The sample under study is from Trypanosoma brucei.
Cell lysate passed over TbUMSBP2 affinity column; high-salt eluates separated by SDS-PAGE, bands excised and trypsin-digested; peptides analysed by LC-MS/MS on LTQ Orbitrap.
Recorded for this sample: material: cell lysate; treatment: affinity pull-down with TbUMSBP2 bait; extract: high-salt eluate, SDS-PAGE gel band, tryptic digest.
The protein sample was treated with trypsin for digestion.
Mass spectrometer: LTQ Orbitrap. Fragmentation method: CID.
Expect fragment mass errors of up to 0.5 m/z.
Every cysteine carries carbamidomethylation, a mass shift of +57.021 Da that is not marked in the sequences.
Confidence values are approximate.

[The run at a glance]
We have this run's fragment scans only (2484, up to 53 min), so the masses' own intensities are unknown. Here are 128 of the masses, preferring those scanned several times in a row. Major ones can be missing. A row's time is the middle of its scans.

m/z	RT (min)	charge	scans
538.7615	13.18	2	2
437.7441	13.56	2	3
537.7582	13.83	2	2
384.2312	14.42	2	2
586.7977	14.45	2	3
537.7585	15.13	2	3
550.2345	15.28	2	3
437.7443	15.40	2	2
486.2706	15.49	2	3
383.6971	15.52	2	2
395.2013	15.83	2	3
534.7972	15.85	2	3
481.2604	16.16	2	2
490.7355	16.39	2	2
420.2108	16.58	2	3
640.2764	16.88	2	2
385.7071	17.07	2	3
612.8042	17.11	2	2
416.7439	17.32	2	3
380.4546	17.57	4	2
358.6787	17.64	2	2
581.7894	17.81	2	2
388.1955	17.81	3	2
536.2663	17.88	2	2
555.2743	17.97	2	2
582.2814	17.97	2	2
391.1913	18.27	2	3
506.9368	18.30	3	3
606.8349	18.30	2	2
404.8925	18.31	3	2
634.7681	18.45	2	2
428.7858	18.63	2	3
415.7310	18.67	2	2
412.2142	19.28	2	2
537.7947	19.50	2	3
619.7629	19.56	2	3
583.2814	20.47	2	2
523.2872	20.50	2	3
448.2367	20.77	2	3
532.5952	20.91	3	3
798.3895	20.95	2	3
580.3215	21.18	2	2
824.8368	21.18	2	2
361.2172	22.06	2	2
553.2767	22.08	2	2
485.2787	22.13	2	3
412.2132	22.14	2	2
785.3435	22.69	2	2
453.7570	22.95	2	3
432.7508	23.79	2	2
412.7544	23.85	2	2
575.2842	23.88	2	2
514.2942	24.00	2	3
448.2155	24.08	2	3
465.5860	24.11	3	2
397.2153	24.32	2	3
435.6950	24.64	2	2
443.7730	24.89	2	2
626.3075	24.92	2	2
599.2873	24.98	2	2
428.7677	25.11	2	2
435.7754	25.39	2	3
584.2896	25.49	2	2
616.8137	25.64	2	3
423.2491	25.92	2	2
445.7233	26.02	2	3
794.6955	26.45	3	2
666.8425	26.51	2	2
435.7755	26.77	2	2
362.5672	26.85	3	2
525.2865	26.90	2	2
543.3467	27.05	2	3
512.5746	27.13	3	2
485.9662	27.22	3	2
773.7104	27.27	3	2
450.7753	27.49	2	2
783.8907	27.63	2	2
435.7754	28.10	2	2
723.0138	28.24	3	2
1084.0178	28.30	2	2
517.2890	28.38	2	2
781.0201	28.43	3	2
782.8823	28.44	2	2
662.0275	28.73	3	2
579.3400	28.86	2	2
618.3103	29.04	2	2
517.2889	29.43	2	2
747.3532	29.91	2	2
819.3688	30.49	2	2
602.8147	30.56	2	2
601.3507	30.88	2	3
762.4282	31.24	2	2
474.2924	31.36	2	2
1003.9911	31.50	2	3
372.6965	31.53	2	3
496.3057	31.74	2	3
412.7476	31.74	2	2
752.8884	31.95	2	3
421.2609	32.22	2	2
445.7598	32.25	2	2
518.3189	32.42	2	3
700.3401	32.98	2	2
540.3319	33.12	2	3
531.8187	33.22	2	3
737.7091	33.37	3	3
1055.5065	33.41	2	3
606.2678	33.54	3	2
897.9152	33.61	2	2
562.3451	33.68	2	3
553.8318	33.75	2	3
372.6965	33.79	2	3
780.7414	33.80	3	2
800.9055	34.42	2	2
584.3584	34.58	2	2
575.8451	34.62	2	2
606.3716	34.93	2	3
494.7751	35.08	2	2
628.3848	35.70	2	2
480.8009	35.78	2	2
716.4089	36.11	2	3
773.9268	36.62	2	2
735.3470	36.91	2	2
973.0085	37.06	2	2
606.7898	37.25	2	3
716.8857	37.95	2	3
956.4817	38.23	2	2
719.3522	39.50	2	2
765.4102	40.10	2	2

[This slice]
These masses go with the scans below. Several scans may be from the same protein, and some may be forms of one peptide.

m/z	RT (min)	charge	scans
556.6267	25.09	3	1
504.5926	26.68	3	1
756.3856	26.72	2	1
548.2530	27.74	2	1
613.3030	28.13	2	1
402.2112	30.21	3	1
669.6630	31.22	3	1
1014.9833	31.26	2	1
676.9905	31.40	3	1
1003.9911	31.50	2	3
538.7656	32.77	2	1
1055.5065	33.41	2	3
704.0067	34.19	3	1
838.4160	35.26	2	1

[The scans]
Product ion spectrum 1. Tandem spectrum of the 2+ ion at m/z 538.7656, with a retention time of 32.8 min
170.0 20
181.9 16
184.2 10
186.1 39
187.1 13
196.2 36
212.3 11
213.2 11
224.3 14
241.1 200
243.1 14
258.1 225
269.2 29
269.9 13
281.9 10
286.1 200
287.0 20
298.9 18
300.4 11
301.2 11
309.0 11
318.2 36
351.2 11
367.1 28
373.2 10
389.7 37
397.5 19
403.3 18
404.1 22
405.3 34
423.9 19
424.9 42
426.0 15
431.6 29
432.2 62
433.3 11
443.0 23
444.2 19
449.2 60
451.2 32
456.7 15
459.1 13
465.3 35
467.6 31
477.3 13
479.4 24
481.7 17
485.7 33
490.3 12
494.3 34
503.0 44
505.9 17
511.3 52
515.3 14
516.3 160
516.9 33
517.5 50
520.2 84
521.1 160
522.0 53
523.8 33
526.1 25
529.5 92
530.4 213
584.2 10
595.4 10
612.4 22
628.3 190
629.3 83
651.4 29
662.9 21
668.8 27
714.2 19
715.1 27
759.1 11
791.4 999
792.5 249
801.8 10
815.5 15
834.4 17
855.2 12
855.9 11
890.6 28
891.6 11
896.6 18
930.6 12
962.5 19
Ion assignments: 186.1: y2-H2O | 258.1: a2 | 269.2: b2-NH3 | 286.1: b2 | 318.2: y4 | 449.2: b3 | 465.3: y5 | 529.5: precursor-H2O(2+) | 612.4: b4 | 628.3: y6 | 629.3: y6+i | 791.4: y7 | 792.5: y7+i | 890.6: y8 | 891.6: y8+i
Best hit: WVYYFGGGK
Estimated confidence: 0.99
Alternative assignments: none
Protein: Pyruvate, phosphate dikinase (Tb11.02.4150, Q385E1)

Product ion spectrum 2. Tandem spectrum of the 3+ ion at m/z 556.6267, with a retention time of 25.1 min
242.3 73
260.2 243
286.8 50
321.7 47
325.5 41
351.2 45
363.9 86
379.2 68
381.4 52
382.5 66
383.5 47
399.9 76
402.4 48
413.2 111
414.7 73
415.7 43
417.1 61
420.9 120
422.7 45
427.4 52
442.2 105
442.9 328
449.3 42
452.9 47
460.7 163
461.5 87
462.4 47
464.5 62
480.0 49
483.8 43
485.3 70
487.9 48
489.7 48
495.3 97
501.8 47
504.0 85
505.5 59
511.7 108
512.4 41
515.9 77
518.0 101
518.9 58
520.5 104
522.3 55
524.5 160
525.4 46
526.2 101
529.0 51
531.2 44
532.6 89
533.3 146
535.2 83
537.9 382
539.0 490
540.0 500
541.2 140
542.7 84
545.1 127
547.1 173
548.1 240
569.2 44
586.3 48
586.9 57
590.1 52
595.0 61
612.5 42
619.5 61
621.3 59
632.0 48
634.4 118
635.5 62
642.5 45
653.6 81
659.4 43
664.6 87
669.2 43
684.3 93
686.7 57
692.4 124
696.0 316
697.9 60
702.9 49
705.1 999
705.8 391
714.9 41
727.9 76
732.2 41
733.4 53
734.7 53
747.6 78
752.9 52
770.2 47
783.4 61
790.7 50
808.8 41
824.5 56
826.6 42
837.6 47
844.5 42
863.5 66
Ion assignments: 260.2: y2 | 518.0: b9(2+) | 533.3: y5 | 540.0: y10(2+) | 634.4: y6 | 635.5: y6+i | 696.0: b13-H2O(2+) | 705.1: b13(2+)
Best hit: RGTKFDTDLTASDLK
Estimated confidence: 0.95
Alternative assignments: none
Protein: Pyruvate, phosphate dikinase (Tb11.02.4150, Q385E1)

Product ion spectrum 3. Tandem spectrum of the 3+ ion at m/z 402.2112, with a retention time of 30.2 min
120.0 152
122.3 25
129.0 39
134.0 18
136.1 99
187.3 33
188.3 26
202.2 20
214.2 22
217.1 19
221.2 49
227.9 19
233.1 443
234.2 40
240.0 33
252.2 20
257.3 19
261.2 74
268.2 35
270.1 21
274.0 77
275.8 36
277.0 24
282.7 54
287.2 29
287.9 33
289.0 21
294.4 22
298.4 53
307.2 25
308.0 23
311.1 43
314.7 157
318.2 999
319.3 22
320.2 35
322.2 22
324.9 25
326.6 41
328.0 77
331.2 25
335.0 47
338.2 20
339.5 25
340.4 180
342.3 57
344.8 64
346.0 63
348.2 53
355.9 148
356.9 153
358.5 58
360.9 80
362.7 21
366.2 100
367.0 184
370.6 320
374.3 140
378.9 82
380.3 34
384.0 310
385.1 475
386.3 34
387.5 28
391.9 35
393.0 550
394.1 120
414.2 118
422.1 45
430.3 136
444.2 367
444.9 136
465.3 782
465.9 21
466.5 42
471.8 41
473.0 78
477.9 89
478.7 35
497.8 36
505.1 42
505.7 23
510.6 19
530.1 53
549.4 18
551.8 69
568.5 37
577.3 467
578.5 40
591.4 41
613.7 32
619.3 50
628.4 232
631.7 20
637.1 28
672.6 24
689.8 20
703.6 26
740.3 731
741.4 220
Compared with scan 1, the neutral mass is about 128.10 Da heavier. The peaks in common include that scan's y4, y5 and y6. Shifted by that mass: that scan's b2 to 414.2 (b3 here), b3 to 577.3 (b4 here), b4 to 740.3 (b5 here).
Ion assignments: 120.0: Imm-F | 136.1: Imm-Y | 233.1: y5(2+) | 261.2: y3 | 314.7: y6(2+) | 318.2: y4 | 370.6: b5(2+) | 414.2: b3 | 444.2: b6(2+) | 465.3: y5 | 577.3: b4 | 578.5: b4+i | 628.4: y6 | 740.3: b5 | 741.4: b5+i
Best hit: KWVYYFGGGK
Estimated confidence: 0.99
Alternative assignments: none
Protein: Pyruvate, phosphate dikinase (Tb11.02.4150, Q385E1)

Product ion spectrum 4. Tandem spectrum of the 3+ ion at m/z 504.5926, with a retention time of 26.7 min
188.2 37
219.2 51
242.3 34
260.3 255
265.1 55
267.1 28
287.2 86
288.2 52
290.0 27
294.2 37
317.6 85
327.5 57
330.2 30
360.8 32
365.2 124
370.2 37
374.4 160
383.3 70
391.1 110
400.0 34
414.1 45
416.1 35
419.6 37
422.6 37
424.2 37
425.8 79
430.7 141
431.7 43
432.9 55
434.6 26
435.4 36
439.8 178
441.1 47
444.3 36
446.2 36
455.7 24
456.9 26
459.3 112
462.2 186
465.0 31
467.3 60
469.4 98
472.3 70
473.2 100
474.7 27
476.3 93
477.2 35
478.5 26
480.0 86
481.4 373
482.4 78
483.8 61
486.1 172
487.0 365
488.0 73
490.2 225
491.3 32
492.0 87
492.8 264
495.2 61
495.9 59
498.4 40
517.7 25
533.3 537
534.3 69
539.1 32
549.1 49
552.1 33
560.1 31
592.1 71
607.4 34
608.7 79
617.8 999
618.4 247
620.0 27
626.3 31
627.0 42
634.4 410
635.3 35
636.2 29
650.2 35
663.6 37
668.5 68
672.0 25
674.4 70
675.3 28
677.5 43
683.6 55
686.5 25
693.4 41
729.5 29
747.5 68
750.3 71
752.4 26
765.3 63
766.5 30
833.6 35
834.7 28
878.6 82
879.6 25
Relative to scan 2, this peptide measures about 156.10 Da lighter. Shared peaks include scan 2's y2, y5 and y6. Shifted by that mass, divided by the ion's charge: that scan's b9(2+) to 439.8 (b8(2+) here).
Ion assignments: 260.3: y2 | 287.2: b3 | 317.6: y6(2+) | 365.2: y7-H2O(2+) | 374.4: y7(2+) or b7-H2O(2+) | 430.7: b8-H2O(2+) | 439.8: b8(2+) | 462.2: y4 | 481.4: b9-H2O(2+) | 490.2: b9(2+) | 533.3: y5 | 534.3: y5+i | 617.8: b12-H2O(2+) | 634.4: y6 | 635.3: y6+i | 765.3: b7 | 766.5: b7+i | 878.6: b8 | 879.6: b8+i
Best hit: GTKFDTDLTASDLK
Estimated confidence: 0.99
Alternative assignments: none
Protein: Pyruvate, phosphate dikinase (Tb11.02.4150, Q385E1)

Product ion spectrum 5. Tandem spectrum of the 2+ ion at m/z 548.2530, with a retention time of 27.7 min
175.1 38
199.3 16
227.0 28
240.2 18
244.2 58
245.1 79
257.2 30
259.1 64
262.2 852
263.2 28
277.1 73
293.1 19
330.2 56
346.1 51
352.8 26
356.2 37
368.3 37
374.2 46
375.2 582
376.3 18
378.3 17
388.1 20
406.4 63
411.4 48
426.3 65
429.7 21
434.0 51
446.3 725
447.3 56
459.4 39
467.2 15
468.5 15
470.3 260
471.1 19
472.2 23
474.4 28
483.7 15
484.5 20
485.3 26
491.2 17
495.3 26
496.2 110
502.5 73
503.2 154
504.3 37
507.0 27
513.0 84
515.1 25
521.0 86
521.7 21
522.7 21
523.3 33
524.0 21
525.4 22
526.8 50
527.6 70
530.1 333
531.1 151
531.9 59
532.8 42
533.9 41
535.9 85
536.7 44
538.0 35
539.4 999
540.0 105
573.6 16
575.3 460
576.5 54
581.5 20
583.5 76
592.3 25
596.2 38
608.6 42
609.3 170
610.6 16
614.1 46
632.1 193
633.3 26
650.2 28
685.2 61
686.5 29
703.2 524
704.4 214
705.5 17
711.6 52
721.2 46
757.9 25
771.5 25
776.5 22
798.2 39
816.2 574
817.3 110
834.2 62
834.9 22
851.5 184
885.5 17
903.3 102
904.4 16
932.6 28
Ion assignments: 175.1: y1 | 227.0: b2-H2O | 245.1: b2 | 262.2: y2 | 374.2: b3-H2O | 375.2: y3 | 376.3: y3+i | 446.3: y4 | 447.3: y4+i | 503.2: b4-H2O | 504.3: b4-H2O+i | 539.4: precursor-H2O(2+) | 540.0: precursor-NH3(2+) | 575.3: y5 | 576.5: y5+i | 632.1: b5-H2O | 633.3: b5-H2O+i | 650.2: b5 | 703.2: b6-H2O | 704.4: y6 | 705.5: y6+i | 721.2: b6 | 851.5: y7 | 903.3: b8-H2O | 904.4: b8-H2O+i
Best hit: EDFEEALSR
Estimated confidence: 0.99
Alternative assignments: none
Protein: Pyruvate, phosphate dikinase (Tb11.02.4150, Q385E1)

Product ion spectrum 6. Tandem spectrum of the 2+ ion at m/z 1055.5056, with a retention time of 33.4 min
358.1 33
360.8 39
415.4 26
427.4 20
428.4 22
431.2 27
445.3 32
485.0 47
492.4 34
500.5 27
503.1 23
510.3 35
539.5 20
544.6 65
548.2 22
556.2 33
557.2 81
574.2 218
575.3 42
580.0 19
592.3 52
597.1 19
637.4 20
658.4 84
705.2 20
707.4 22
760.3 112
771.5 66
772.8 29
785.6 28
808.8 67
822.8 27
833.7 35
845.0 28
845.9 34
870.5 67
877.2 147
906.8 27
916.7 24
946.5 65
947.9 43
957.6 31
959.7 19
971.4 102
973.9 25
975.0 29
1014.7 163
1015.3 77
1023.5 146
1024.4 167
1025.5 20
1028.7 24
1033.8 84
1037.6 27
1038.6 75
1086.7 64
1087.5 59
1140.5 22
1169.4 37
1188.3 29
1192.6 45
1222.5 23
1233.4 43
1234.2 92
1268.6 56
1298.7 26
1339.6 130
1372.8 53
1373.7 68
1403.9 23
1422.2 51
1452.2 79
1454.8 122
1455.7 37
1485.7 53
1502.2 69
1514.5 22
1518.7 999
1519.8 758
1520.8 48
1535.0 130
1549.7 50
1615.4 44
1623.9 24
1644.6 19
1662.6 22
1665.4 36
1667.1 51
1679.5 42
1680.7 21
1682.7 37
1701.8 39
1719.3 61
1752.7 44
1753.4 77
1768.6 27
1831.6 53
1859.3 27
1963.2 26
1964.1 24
Ion assignments: 358.1: b5 | 431.2: y4 | 445.3: b6 | 574.2: b7-H2O | 575.3: b7-H2O+i | 592.3: b7 | 658.4: y6 | 760.3: y14(2+) | 771.5: y7 | 870.5: y8 | 877.2: b10 | 971.4: y9 | 1024.4: b11 | 1025.5: b11+i | 1222.5: b13-H2O | 1339.6: b14 | 1518.7: y14 | 1519.8: y14+i | 1549.7: b16-NH3 | 1662.6: b17-NH3 | 1752.7: y16
Best hit: SGAAASM(+15.99)PGMM(+15.99)DTVLNLGLNK
Estimated confidence: 0.90
Alternative assignments: SGAAASM(+15.99)PGM(+15.99)MDTVLNLGLNK (0.10)
The doubt is over which residue is modified.
Protein: Pyruvate, phosphate dikinase (Tb11.02.4150, Q385E1)

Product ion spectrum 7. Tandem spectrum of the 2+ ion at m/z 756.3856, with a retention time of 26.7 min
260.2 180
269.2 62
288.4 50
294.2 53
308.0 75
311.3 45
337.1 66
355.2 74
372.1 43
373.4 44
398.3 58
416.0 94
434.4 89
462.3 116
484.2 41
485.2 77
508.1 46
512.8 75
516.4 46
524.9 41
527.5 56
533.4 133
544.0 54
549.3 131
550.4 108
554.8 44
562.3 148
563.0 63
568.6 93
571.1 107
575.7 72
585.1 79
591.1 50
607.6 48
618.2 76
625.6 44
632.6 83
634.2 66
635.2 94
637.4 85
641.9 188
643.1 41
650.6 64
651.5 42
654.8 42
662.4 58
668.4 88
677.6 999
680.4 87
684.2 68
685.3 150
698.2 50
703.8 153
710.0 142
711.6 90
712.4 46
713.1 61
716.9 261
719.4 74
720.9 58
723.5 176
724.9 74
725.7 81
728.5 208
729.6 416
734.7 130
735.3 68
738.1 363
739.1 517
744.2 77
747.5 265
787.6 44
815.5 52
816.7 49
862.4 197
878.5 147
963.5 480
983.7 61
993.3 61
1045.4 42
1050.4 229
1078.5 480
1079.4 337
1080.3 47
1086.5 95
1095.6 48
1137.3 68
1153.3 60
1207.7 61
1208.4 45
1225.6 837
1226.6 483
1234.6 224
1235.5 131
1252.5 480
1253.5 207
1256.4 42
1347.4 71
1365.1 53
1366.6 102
The same neutral mass as scan 4, in a different charge state and at about the same time. Shared peaks include scan 4's b8, y2, y4, y5 and y6.
Ion assignments: 260.2: y2 | 269.2: b3-H2O | 462.3: y4 | 533.4: y5 | 549.3: b5 | 634.2: y6 | 668.4: y12-H2O(2+) | 677.6: y12(2+) | 862.4: y8 | 878.5: b8 | 963.5: y9 | 1050.4: b10 | 1078.5: y10 | 1079.4: y10+i | 1225.6: y11 | 1226.6: y11+i | 1234.6: b12-H2O | 1252.5: b12 | 1253.5: b12+i
Best hit: GTKFDTDLTASDLK
Estimated confidence: 0.99
Alternative assignments: none
Protein: Pyruvate, phosphate dikinase (Tb11.02.4150, Q385E1)

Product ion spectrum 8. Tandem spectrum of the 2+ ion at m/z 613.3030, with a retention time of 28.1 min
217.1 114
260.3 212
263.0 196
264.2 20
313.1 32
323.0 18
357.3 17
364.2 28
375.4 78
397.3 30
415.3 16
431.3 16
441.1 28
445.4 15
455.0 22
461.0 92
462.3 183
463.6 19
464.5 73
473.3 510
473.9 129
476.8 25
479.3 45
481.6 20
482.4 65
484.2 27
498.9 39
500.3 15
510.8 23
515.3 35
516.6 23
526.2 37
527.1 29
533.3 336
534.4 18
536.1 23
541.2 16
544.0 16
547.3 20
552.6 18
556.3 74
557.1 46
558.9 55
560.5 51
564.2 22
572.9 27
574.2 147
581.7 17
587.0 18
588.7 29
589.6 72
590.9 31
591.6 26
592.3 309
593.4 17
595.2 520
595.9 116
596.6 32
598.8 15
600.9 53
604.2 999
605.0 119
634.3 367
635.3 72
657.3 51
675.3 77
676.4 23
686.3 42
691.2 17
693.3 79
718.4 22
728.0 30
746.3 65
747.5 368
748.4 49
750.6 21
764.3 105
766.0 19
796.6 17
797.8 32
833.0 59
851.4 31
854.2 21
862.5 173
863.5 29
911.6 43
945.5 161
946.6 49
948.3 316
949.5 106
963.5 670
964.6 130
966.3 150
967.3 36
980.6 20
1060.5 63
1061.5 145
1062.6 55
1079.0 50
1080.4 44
Against scan 4, this peptide measures about 286.16 Da lighter. The peaks in common include scan 4's y2, y4, y5 and y6. Shifted by that mass: scan 4's b7 to 479.3 (b4 here), b8 to 592.3 (b5 here).
Ion assignments: 260.3: y2 | 263.0: b2 | 364.2: b3 | 462.3: y4 | 473.3: y9-H2O(2+) | 479.3: b4 | 515.3: y5-H2O | 533.3: y5 | 534.4: y5+i | 564.2: a5 | 574.2: b5-H2O | 592.3: b5 | 593.4: b5+i | 604.2: precursor-H2O(2+) | 634.3: y6 | 635.3: y6+i | 675.3: b6-H2O | 676.4: b6-H2O+i | 693.3: b6 | 746.3: b7-H2O | 747.5: y7 | 748.4: y7+i | 764.3: b7 | 851.4: b8 | 862.5: y8 | 863.5: y8+i | 945.5: y9-H2O | 948.3: b9-H2O | 949.5: b9-H2O+i | 963.5: y9 | 964.6: y9+i | 966.3: b9 | 967.3: b9+i | 1060.5: y10-H2O | 1061.5: b10-H2O | 1062.6: b10-H2O+i
Best hit: FDTDLTASDLK
Estimated confidence: 0.99
Alternative assignments: none
Protein: Pyruvate, phosphate dikinase (Tb11.02.4150, Q385E1)

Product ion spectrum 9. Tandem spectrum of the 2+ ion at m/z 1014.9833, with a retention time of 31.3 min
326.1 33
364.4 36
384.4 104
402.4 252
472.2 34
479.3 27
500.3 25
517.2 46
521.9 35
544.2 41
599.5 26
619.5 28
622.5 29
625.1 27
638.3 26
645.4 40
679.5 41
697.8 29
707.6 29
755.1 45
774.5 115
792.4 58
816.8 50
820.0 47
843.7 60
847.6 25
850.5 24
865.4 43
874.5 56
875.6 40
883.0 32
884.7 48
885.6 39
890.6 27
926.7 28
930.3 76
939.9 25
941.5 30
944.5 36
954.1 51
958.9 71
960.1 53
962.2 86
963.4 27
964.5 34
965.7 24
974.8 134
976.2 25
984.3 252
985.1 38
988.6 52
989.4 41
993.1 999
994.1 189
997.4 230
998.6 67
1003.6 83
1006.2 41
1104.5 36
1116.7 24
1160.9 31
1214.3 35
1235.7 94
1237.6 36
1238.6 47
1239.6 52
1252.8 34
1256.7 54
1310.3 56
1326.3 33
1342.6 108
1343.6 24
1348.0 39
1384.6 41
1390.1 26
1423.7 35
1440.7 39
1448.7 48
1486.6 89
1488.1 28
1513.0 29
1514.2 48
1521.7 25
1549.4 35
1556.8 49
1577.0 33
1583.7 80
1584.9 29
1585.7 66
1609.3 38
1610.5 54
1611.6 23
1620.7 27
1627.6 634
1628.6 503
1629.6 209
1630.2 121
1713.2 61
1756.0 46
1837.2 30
Ion assignments: 384.4: y3-H2O | 402.4: y3 | 500.3: y4-NH3 | 517.2: y4 | 544.2: b4 | 645.4: b5 | 774.5: b6 | 926.7: y8-H2O | 944.5: y8 | 988.6: b8 | 1237.6: y11-H2O | 1342.6: b11 | 1343.6: b11+i | 1423.7: b12-H2O | 1627.6: b14 | 1628.6: b14+i | 1756.0: b15
Best hit: TYQETETIPQEVADQVR plus a sodium ion in place of a proton (+21.982 Da), site not determined
Estimated confidence: 0.90
Alternative assignments: none
Protein: Pyruvate, phosphate dikinase (Tb11.02.4150, Q385E1)

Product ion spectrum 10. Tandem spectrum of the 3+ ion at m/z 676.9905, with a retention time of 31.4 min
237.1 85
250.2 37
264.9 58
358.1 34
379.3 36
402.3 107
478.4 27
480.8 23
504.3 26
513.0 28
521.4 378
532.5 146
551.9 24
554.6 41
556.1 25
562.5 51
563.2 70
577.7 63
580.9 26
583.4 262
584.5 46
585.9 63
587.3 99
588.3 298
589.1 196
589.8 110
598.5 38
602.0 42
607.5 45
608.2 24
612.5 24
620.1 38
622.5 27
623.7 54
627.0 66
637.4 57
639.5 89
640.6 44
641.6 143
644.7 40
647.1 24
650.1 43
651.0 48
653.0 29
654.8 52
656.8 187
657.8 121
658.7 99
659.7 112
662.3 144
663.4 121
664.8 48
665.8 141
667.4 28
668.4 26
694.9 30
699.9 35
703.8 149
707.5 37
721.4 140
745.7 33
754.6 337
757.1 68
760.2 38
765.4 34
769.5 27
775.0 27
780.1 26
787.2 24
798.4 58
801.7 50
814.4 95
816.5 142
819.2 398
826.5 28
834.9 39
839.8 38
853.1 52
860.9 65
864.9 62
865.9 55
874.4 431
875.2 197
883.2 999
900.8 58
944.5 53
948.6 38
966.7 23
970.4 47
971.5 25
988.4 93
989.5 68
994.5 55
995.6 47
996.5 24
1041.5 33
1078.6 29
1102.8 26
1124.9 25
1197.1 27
Same neutral mass as scan 9, at another charge and at about the same time. A modification may sit on another residue here, which would move the fragments between the two sites. The peaks in common include scan 9's b8, y3 and y8.
Ion assignments: 237.1: a2 | 402.3: y3 | 521.4: y9(2+) | 588.3: y5 | 703.8: y12(2+) | 721.4: b12(2+) | 754.6: y13(2+) | 814.4: b14(2+) | 816.5: y7 | 819.2: y14(2+) | 874.4: y15-H2O(2+) or y15-NH3(2+) | 883.2: y15(2+) | 944.5: y8 | 988.4: b8 | 989.5: b8+i | 1041.5: y9
Best hit: TYQETETIPQEVADQVR with a sodium ion in place of a proton (+21.982 Da) (unlocalised)
Estimated confidence: 0.90
Alternative assignments: none
Protein: Pyruvate, phosphate dikinase (Tb11.02.4150, Q385E1)

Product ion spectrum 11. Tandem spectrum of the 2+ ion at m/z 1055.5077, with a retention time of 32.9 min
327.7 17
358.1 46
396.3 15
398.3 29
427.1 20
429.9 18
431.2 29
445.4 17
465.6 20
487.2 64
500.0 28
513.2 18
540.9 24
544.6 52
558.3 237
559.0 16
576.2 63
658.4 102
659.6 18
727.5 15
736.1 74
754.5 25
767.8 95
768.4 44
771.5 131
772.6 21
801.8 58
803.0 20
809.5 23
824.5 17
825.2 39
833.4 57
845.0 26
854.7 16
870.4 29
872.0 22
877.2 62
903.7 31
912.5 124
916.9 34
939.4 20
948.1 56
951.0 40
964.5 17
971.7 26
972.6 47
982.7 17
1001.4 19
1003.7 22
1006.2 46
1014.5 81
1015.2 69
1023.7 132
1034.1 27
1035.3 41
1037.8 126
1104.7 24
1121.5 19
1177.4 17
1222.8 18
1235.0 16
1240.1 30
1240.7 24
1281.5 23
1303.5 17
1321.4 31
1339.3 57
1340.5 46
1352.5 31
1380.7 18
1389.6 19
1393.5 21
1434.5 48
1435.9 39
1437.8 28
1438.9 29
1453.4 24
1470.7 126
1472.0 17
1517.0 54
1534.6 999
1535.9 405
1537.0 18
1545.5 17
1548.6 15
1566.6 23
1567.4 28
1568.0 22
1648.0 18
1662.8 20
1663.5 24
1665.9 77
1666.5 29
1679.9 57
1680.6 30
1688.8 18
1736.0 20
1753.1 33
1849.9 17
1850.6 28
The same precursor as scan 6. A modification may sit on another residue here, which would move the fragments between the two sites. Shared peaks include scan 6's b5, y4, y6, y7, y8 and y9.
Ion assignments: 358.1: b5 | 431.2: y4 | 544.6: y5 | 558.3: b7-H2O | 576.2: b7 | 658.4: y6 | 754.5: y7-NH3 | 767.8: y14(2+) | 771.5: y7 | 772.6: y7+i | 870.4: y8 | 912.5: y17(2+) | 948.1: y18(2+) | 971.7: y9 | 1240.7: b13 | 1434.5: b15-H2O | 1437.8: y13 | 1438.9: y13+i | 1534.6: y14 | 1566.6: b16 | 1662.8: b17-NH3 | 1665.9: y15 | 1679.9: b17 | 1849.9: b19
Best hit: SGAAASMPGM(+15.99)M(+15.99)DTVLNLGLNK
Estimated confidence: 0.99
Alternative assignments: none
Protein: Pyruvate, phosphate dikinase (Tb11.02.4150, Q385E1)

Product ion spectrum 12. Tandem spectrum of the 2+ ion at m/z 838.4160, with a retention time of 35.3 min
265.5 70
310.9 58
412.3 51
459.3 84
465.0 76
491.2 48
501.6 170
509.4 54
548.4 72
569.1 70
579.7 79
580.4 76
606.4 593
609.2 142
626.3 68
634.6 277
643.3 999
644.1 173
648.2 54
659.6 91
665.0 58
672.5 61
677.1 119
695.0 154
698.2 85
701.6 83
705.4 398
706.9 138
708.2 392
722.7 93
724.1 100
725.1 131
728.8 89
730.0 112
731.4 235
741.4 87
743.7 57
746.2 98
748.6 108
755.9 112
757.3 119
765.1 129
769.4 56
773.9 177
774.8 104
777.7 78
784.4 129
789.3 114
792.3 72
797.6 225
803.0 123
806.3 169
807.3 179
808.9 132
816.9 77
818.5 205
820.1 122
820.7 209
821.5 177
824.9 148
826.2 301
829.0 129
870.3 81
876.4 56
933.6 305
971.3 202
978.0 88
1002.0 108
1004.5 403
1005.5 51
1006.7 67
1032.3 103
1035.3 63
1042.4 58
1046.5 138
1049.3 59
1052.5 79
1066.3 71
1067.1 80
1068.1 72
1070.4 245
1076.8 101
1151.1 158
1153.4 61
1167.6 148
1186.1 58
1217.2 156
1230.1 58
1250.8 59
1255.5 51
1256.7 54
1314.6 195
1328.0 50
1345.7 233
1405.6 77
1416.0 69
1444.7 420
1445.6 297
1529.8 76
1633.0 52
Ion assignments: 459.3: y4 | 491.2: b4-H2O | 509.4: b4 | 606.4: y5 | 705.4: y6 | 708.2: y12(2+) | 765.1: y13(2+) | 818.5: y7 | 933.6: y8 | 1004.5: y9 | 1005.5: y9+i | 1052.5: b9-H2O | 1070.4: b9 | 1167.6: y10 | 1314.6: y11 | 1345.7: b11 | 1444.7: b12 | 1445.6: b12+i
Best hit: FITM(+15.99)YADIVM(+15.99)QVGR
Estimated confidence: 0.99
Alternative assignments: none
Protein: Pyruvate, phosphate dikinase (Tb11.02.4150, Q385E1)

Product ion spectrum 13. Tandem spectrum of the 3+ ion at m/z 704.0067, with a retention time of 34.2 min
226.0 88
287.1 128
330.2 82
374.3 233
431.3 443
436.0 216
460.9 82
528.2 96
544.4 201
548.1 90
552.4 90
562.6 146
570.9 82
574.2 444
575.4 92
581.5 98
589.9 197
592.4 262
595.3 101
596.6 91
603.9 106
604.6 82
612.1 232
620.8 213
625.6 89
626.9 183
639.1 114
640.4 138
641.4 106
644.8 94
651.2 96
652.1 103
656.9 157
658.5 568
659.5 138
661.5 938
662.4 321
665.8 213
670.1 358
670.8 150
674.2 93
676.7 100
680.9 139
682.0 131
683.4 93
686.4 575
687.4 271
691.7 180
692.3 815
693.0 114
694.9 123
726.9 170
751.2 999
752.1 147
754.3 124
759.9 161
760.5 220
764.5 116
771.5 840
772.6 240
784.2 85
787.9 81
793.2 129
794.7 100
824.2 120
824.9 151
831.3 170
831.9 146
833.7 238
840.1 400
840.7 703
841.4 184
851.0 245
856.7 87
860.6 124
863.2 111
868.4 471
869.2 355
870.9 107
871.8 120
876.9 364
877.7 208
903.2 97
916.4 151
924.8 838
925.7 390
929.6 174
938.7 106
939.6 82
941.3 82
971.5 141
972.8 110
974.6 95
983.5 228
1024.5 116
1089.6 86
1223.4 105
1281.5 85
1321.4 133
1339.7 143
The same neutral mass as scan 6, in a different charge state. Recurring here: scan 6's b7, b11, b14, y4, y6, y7, y9 and y14(2+).
Ion assignments: 287.1: b4 | 374.3: y3 | 431.3: y4 | 436.0: y8(2+) | 544.4: y5 | 592.4: b7 | 620.8: b13(2+) | 640.4: y6-H2O | 658.5: y6 | 659.5: y6+i | 661.5: b14-H2O(2+) | 670.1: b14(2+) | 726.9: b15(2+) | 759.9: y14(2+) | 771.5: y7 | 772.6: y7+i | 784.2: b16(2+) | 833.7: y15(2+) | 840.7: b17(2+) | 876.9: y16(2+) | 971.5: y9 | 983.5: y19(2+) | 1024.5: b11 | 1339.7: b14
Best hit: SGAAASM(+15.99)PGMM(+15.99)DTVLNLGLNK
Estimated confidence: 0.75
Alternative assignments: SGAAASM(+15.99)PGM(+15.99)MDTVLNLGLNK (0.25)
The doubt is over which residue is modified.
Protein: Pyruvate, phosphate dikinase (Tb11.02.4150, Q385E1)

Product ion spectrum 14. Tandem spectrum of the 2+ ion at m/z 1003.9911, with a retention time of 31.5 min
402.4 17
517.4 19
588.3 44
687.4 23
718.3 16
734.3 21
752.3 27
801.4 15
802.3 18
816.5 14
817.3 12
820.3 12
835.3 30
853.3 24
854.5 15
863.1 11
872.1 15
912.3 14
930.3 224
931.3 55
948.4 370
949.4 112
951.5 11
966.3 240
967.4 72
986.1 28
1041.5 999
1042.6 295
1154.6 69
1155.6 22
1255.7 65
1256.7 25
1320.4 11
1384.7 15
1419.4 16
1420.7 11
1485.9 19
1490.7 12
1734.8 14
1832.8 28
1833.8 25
Compared with scan 10, the neutral mass is about 21.98 Da lighter. The peaks in common include that scan's y5 and y9. Shifted by that mass: that scan's b8 to 966.3.
Ion assignments: 588.3: y5 | 687.4: y6 | 734.3: b6-H2O | 752.3: b6 | 835.3: b7-H2O | 853.3: b7 | 854.5: b7+i | 948.4: b8-H2O | 966.3: b8 | 967.4: b8+i | 1041.5: y9 | 1042.6: y9+i | 1154.6: y10 | 1155.6: y10+i | 1255.7: y11 | 1256.7: y11+i | 1490.7: b13 | 1832.8: b16 | 1833.8: b16+i
Best hit: TYQETETIPQEVADQVR
Estimated confidence: 0.99
Alternative assignments: none
Protein: Pyruvate, phosphate dikinase (Tb11.02.4150, Q385E1)

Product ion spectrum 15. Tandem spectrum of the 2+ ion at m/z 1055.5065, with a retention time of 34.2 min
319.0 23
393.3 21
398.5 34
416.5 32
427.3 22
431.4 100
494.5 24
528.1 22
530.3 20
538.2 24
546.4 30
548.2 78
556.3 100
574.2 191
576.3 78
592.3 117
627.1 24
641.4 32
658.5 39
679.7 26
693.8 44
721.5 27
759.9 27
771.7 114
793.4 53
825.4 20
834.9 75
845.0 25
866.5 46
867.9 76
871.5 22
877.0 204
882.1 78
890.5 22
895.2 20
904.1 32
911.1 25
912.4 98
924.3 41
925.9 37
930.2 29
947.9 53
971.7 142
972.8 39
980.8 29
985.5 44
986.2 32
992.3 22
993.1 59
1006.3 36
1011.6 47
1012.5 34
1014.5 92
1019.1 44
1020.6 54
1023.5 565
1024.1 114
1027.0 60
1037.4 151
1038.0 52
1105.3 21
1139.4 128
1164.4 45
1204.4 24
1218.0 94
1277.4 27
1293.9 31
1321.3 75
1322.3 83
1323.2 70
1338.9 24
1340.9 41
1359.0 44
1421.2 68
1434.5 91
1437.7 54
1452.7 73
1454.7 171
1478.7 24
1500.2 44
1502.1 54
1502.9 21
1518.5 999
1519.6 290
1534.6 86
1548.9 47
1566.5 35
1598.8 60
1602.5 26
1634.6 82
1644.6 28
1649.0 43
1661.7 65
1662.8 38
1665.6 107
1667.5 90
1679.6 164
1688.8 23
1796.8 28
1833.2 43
Same precursor as scan 6. A modification may sit on another residue here, which would move the fragments between the two sites. Recurring here: that scan's b7, b11, y4, y6, y7, y9 and y14.
Ion assignments: 427.3: b6-H2O | 431.4: y4 | 574.2: b7-H2O | 592.3: b7 | 641.4: y6-NH3 | 658.5: y6 | 771.7: y7 | 877.0: y16(2+) | 912.4: y17(2+) | 971.7: y9 | 972.8: y9+i | 1006.3: b11-H2O | 1024.1: b11 | 1139.4: b12 | 1218.0: y11 | 1434.5: b15-H2O | 1452.7: b15 | 1518.5: y14 | 1519.6: y14+i | 1661.7: b17-H2O | 1665.6: y15 | 1679.6: b17
Best hit: SGAAASM(+15.99)PGM(+15.99)MDTVLNLGLNK
Estimated confidence: 0.95
Alternative assignments: none
Protein: Pyruvate, phosphate dikinase (Tb11.02.4150, Q385E1)

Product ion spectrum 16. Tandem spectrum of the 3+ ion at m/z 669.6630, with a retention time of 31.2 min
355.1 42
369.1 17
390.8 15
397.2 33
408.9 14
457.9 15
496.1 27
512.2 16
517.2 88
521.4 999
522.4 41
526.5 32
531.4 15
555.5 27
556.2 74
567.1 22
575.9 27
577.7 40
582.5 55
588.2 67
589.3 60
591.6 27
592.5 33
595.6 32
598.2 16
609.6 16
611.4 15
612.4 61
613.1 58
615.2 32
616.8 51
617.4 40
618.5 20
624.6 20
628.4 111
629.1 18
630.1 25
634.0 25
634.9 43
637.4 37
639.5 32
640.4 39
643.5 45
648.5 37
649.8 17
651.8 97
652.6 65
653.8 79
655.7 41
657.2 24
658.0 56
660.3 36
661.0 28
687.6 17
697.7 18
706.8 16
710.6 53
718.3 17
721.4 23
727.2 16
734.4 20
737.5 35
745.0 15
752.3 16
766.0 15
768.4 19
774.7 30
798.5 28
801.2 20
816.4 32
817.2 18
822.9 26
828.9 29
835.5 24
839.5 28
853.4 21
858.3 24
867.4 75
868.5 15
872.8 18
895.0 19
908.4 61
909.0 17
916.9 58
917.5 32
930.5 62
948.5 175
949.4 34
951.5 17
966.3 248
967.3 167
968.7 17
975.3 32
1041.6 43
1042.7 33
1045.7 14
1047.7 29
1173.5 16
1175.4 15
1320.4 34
The same neutral mass as scan 14, at another charge and at about the same time. The peaks in common include that scan's b7, b8, y5 and y9.
Ion assignments: 517.2: y4 | 521.4: y9(2+) | 588.2: y5 | 628.4: y11(2+) | 651.8: b11-H2O(2+) | 816.4: y7 | 817.2: y7+i | 853.4: b7 | 948.5: b8-H2O | 966.3: b8 | 967.3: b8+i | 1041.6: y9 | 1042.7: y9+i
Best hit: TYQETETIPQEVADQVR
Estimated confidence: 0.99
Alternative assignments: none
Protein: Pyruvate, phosphate dikinase (Tb11.02.4150, Q385E1)

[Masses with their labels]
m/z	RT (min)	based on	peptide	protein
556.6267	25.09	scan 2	RGTKFDTDLTASDLK	Pyruvate, phosphate dikinase (Q385E1)
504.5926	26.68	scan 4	GTKFDTDLTASDLK	Pyruvate, phosphate dikinase (Q385E1)
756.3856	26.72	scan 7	GTKFDTDLTASDLK	Pyruvate, phosphate dikinase (Q385E1)
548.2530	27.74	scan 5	EDFEEALSR	Pyruvate, phosphate dikinase (Q385E1)
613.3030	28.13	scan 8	FDTDLTASDLK	Pyruvate, phosphate dikinase (Q385E1)
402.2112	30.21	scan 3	KWVYYFGGGK	Pyruvate, phosphate dikinase (Q385E1)
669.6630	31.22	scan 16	TYQETETIPQEVADQVR	Pyruvate, phosphate dikinase (Q385E1)
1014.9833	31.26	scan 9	TYQETETIPQEVADQVR + a sodium ion in place of a proton (+21.982 Da) (site open)	Pyruvate, phosphate dikinase (Q385E1)
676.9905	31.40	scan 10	TYQETETIPQEVADQVR + a sodium ion in place of a proton (+21.982 Da) (site open)	Pyruvate, phosphate dikinase (Q385E1)
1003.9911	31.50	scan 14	TYQETETIPQEVADQVR	Pyruvate, phosphate dikinase (Q385E1)
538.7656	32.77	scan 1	WVYYFGGGK	Pyruvate, phosphate dikinase (Q385E1)
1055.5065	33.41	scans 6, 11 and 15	SGAAASMPGM(+15.99)M(+15.99)DTVLNLGLNK	Pyruvate, phosphate dikinase (Q385E1)
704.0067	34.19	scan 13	SGAAASM(+15.99)PGMM(+15.99)DTVLNLGLNK (site uncertain)	Pyruvate, phosphate dikinase (Q385E1)
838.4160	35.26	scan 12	FITM(+15.99)YADIVM(+15.99)QVGR	Pyruvate, phosphate dikinase (Q385E1)

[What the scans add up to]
- Scans 1, 2, 3, 4, 5, 6, 7, 8, 9, 10, 11, 12, 13, 14, 15 and 16: 9 peptides of Pyruvate, phosphate dikinase (Tb11.02.4150, Q385E1). These scans cover residues 5-14, 55-71, 98-118, 142-164 and 169-183 of its 913 residues.